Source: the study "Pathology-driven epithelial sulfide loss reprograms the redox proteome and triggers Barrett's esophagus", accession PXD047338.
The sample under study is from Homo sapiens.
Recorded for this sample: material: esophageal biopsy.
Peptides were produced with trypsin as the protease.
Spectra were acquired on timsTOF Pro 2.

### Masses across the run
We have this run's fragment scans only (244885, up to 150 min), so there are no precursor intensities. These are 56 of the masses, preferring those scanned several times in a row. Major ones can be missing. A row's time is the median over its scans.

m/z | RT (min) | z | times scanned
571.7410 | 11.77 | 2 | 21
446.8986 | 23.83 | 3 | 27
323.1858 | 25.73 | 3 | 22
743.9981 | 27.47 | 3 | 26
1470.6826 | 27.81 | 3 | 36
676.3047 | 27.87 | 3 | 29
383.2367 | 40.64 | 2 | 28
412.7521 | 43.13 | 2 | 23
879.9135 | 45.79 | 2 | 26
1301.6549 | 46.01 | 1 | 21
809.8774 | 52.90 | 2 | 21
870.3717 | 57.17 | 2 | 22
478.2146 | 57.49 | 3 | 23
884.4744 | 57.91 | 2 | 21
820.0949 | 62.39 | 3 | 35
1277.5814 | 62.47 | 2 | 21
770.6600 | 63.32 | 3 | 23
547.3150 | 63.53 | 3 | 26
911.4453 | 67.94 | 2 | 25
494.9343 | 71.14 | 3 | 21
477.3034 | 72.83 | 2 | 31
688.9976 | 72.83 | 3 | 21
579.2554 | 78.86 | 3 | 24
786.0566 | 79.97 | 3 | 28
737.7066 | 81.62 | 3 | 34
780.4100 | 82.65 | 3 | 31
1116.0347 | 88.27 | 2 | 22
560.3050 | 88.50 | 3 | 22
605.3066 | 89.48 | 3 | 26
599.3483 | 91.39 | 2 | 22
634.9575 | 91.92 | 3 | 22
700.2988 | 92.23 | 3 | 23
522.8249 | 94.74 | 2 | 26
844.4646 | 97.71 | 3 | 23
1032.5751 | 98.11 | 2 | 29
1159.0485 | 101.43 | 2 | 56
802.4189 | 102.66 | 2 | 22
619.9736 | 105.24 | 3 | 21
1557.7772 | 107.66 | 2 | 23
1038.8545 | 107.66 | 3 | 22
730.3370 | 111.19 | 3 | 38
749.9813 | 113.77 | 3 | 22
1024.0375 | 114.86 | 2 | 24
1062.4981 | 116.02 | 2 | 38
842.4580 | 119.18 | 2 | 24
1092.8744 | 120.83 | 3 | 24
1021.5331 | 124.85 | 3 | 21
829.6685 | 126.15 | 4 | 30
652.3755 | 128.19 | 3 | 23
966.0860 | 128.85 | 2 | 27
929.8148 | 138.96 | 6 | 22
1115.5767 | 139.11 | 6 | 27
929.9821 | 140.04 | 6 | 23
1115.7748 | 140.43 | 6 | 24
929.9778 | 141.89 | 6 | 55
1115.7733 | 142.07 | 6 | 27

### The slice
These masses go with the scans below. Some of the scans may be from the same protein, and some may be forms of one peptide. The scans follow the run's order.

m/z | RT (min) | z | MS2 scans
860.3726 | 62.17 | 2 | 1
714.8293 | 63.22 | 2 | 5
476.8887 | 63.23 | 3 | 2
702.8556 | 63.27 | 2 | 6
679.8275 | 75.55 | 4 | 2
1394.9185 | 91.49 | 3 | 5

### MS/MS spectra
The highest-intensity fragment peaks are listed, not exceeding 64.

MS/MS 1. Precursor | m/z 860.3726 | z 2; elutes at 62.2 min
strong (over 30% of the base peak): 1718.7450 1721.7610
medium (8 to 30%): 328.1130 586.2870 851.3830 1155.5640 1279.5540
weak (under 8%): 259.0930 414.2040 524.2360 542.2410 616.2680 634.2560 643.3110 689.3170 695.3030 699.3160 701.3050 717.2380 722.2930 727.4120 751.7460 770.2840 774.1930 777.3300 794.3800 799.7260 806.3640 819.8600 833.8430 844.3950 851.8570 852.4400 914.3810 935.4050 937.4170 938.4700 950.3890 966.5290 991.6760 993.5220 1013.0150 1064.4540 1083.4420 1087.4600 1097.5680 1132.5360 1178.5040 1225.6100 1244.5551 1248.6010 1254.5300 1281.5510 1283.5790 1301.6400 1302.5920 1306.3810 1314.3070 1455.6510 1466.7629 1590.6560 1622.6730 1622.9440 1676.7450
Explained peaks:
ion	m/z
b3	328.1130
b5-H2O	524.2360
b5	542.2410
y4	586.2870
y5	643.3110
y6	806.3640
p-H2O^2	851.3830
p-NH3^2	851.8570
b8	914.3810
y7	935.4050
y8	1064.4540
y9	1178.5040
y10	1279.5540
y13	1622.6730
Peptide matches:
1. PDDITNEEYGEFYK | 99%
Source protein: Heat shock protein HSP 90-alpha (HSP90AA1, P07900)

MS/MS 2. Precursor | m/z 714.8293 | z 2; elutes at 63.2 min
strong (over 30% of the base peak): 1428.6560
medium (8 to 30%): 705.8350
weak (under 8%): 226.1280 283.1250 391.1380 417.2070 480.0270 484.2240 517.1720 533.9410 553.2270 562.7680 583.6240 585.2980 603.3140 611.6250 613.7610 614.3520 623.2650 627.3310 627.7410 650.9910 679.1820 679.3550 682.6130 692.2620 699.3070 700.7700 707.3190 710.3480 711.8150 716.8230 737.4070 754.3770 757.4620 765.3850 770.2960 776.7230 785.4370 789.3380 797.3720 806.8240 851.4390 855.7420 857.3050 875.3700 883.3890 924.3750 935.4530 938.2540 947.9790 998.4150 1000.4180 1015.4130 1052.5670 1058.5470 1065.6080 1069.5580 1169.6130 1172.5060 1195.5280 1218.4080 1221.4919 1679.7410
Explained peaks: none
Peptide matches: unassigned

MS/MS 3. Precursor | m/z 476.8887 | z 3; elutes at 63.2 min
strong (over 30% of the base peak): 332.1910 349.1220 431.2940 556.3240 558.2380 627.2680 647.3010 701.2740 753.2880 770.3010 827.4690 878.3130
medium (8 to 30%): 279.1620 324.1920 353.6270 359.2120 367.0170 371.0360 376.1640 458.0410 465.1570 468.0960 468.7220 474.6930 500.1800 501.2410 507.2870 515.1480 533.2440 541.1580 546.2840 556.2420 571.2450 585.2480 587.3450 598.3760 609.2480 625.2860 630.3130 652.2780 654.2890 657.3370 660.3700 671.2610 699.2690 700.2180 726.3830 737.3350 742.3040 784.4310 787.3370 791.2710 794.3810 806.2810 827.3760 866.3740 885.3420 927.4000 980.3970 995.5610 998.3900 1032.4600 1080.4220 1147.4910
Explained peaks:
ion	m/z
y3	332.1910
y5	546.2840
a6	671.2610
b6	699.2690
a7	742.3040
b7	770.3010
b9-H2O	980.3970
b9	998.3900
y9	1032.4600
y10	1147.4910
Peptide matches:
1. LAPDYDALDVANK, carrying an aluminium ion in place of three protons (+23.958 Da) at an undetermined site | 40%
Source protein: Large ribosomal subunit protein uL23 (RPL23A, P62750), if the peptide is right

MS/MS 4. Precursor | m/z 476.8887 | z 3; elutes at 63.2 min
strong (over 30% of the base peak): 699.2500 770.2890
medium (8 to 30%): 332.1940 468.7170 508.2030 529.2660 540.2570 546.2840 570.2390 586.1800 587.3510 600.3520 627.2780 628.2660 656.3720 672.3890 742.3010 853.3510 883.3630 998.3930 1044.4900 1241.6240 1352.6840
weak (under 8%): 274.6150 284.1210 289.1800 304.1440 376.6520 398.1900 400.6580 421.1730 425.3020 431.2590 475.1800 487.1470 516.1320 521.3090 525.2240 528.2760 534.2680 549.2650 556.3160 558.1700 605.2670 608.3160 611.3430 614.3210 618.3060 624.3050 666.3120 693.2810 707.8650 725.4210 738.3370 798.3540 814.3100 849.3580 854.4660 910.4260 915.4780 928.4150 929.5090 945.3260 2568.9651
Explained peaks:
ion	m/z
y3	332.1940
b4	421.1730
y4	431.2590
y5-H2O	528.2760
y5-NH3	529.2660
y5	546.2840
b6	699.2500
b7	770.2890
b8	883.3630
b9	998.3930
Peptide matches:
1. LAPDYDALDVANK and an aluminium ion in place of three protons (+23.958 Da), position not fixed by the fragments | 90%
Source protein: Large ribosomal subunit protein uL23 (RPL23A, P62750)

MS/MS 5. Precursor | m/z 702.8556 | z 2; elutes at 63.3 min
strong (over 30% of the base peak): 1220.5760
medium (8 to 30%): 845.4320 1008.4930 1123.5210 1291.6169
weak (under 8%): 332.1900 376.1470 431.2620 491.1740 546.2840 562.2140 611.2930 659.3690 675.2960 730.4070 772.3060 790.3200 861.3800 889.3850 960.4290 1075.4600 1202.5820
Against scan 4, this peptide measures about 23.95 Da lighter. Recurring here: scan 4's y3, y4 and y5. Moved by the same mass: that scan's b6 to 675.2960.
Explained peaks:
ion	m/z
y3	332.1900
internal PDY	376.1470
y4	431.2620
internal PDYD	491.1740
y5	546.2840
internal PDYDA	562.2140
y6	659.3690
b6	675.2960
y7	730.4070
y8	845.4320
y9	1008.4930
y10	1123.5210
y11	1220.5760
y12	1291.6169
Peptide matches:
1. LAPDYDALDVANK | 99%
Source protein: Large ribosomal subunit protein uL23 (RPL23A, P62750)

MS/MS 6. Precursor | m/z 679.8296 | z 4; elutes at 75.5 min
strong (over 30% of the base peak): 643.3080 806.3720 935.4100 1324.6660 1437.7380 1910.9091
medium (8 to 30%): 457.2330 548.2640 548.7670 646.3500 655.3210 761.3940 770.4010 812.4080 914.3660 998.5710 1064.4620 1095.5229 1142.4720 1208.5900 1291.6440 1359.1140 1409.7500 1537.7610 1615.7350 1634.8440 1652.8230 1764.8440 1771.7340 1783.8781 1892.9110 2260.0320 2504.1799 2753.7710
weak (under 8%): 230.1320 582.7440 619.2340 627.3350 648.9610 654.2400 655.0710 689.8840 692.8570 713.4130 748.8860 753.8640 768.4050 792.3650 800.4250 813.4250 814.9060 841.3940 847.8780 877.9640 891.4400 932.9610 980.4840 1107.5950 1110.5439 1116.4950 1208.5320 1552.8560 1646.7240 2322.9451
Against scan 1, the neutral mass is about 996.56 Da heavier. Shared peaks include that scan's y5, y6, y7 and y8. Shifted by that mass: that scan's b3 to 1324.6660 (b11 here), b8 to 1910.9091 (b16 here).
Explained peaks:
ion	m/z
y5	643.3080
b13-NH3^2	761.3940
y6	806.3720
b15^2	891.4400
y7	935.4100
y8	1064.4620
b11	1324.6660
a12	1409.7500
b12	1437.7380
b14-H2O	1634.8440
b14	1652.8230
b15-NH3	1764.8440
b16-H2O	1892.9110
b16	1910.9091
b19	2260.0320
Peptide matches:
1. TKPIWTRNPDDITNEEYGEFYK | 90%
Source protein: Heat shock protein HSP 90-alpha (HSP90AA1, P07900)

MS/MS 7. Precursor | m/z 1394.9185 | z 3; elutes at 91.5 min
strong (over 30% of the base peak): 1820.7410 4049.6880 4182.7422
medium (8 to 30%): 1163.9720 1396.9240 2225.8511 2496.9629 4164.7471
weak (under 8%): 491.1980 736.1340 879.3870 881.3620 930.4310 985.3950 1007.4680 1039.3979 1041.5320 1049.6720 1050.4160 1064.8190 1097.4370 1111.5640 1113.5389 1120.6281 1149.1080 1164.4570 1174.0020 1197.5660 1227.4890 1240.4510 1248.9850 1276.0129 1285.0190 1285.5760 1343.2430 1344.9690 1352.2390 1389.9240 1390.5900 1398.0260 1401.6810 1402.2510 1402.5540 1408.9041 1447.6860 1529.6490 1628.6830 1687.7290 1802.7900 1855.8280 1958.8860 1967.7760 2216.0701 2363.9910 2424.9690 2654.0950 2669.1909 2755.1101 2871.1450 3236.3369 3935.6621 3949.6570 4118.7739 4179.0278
Explained peaks:
ion	m/z
y4	491.1980
y7	881.3620
b10-H2O	1007.4680
y9	1097.4370
y20^2	1163.9720
b12	1197.5660
y23-NH3^2	1276.0129
y16	1820.7410
y17	1967.7760
y19	2225.8511
y26	2871.1450
b38	4049.6880
p	4182.7422
Peptide matches:
1. LGLGIDEDDPTADDTSAAVTEEM[+15.9949]PPLEGDDDTSRM[+15.9949]EEVD | 90%
Source protein: Heat shock protein HSP 90-alpha (HSP90AA1, P07900)

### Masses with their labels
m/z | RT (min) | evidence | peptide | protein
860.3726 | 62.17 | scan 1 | PDDITNEEYGEFYK | HSP90AA1
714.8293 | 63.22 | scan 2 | unknown | -
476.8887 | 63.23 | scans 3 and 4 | LAPDYDALDVANK with an aluminium ion in place of three protons (+23.958 Da); the site is not settled | RPL23A
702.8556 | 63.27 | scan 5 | LAPDYDALDVANK | RPL23A
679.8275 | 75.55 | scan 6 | TKPIWTRNPDDITNEEYGEFYK | HSP90AA1
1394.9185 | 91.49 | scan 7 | LGLGIDEDDPTADDTSAAVTEEM[+15.9949]PPLEGDDDTSRM[+15.9949]EEVD | HSP90AA1

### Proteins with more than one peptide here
- Scans 1, 6 and 7: 3 peptides of Heat shock protein HSP 90-alpha (HSP90AA1, P07900). These scans cover residues 293-314 and 694-732 of its 732 residues.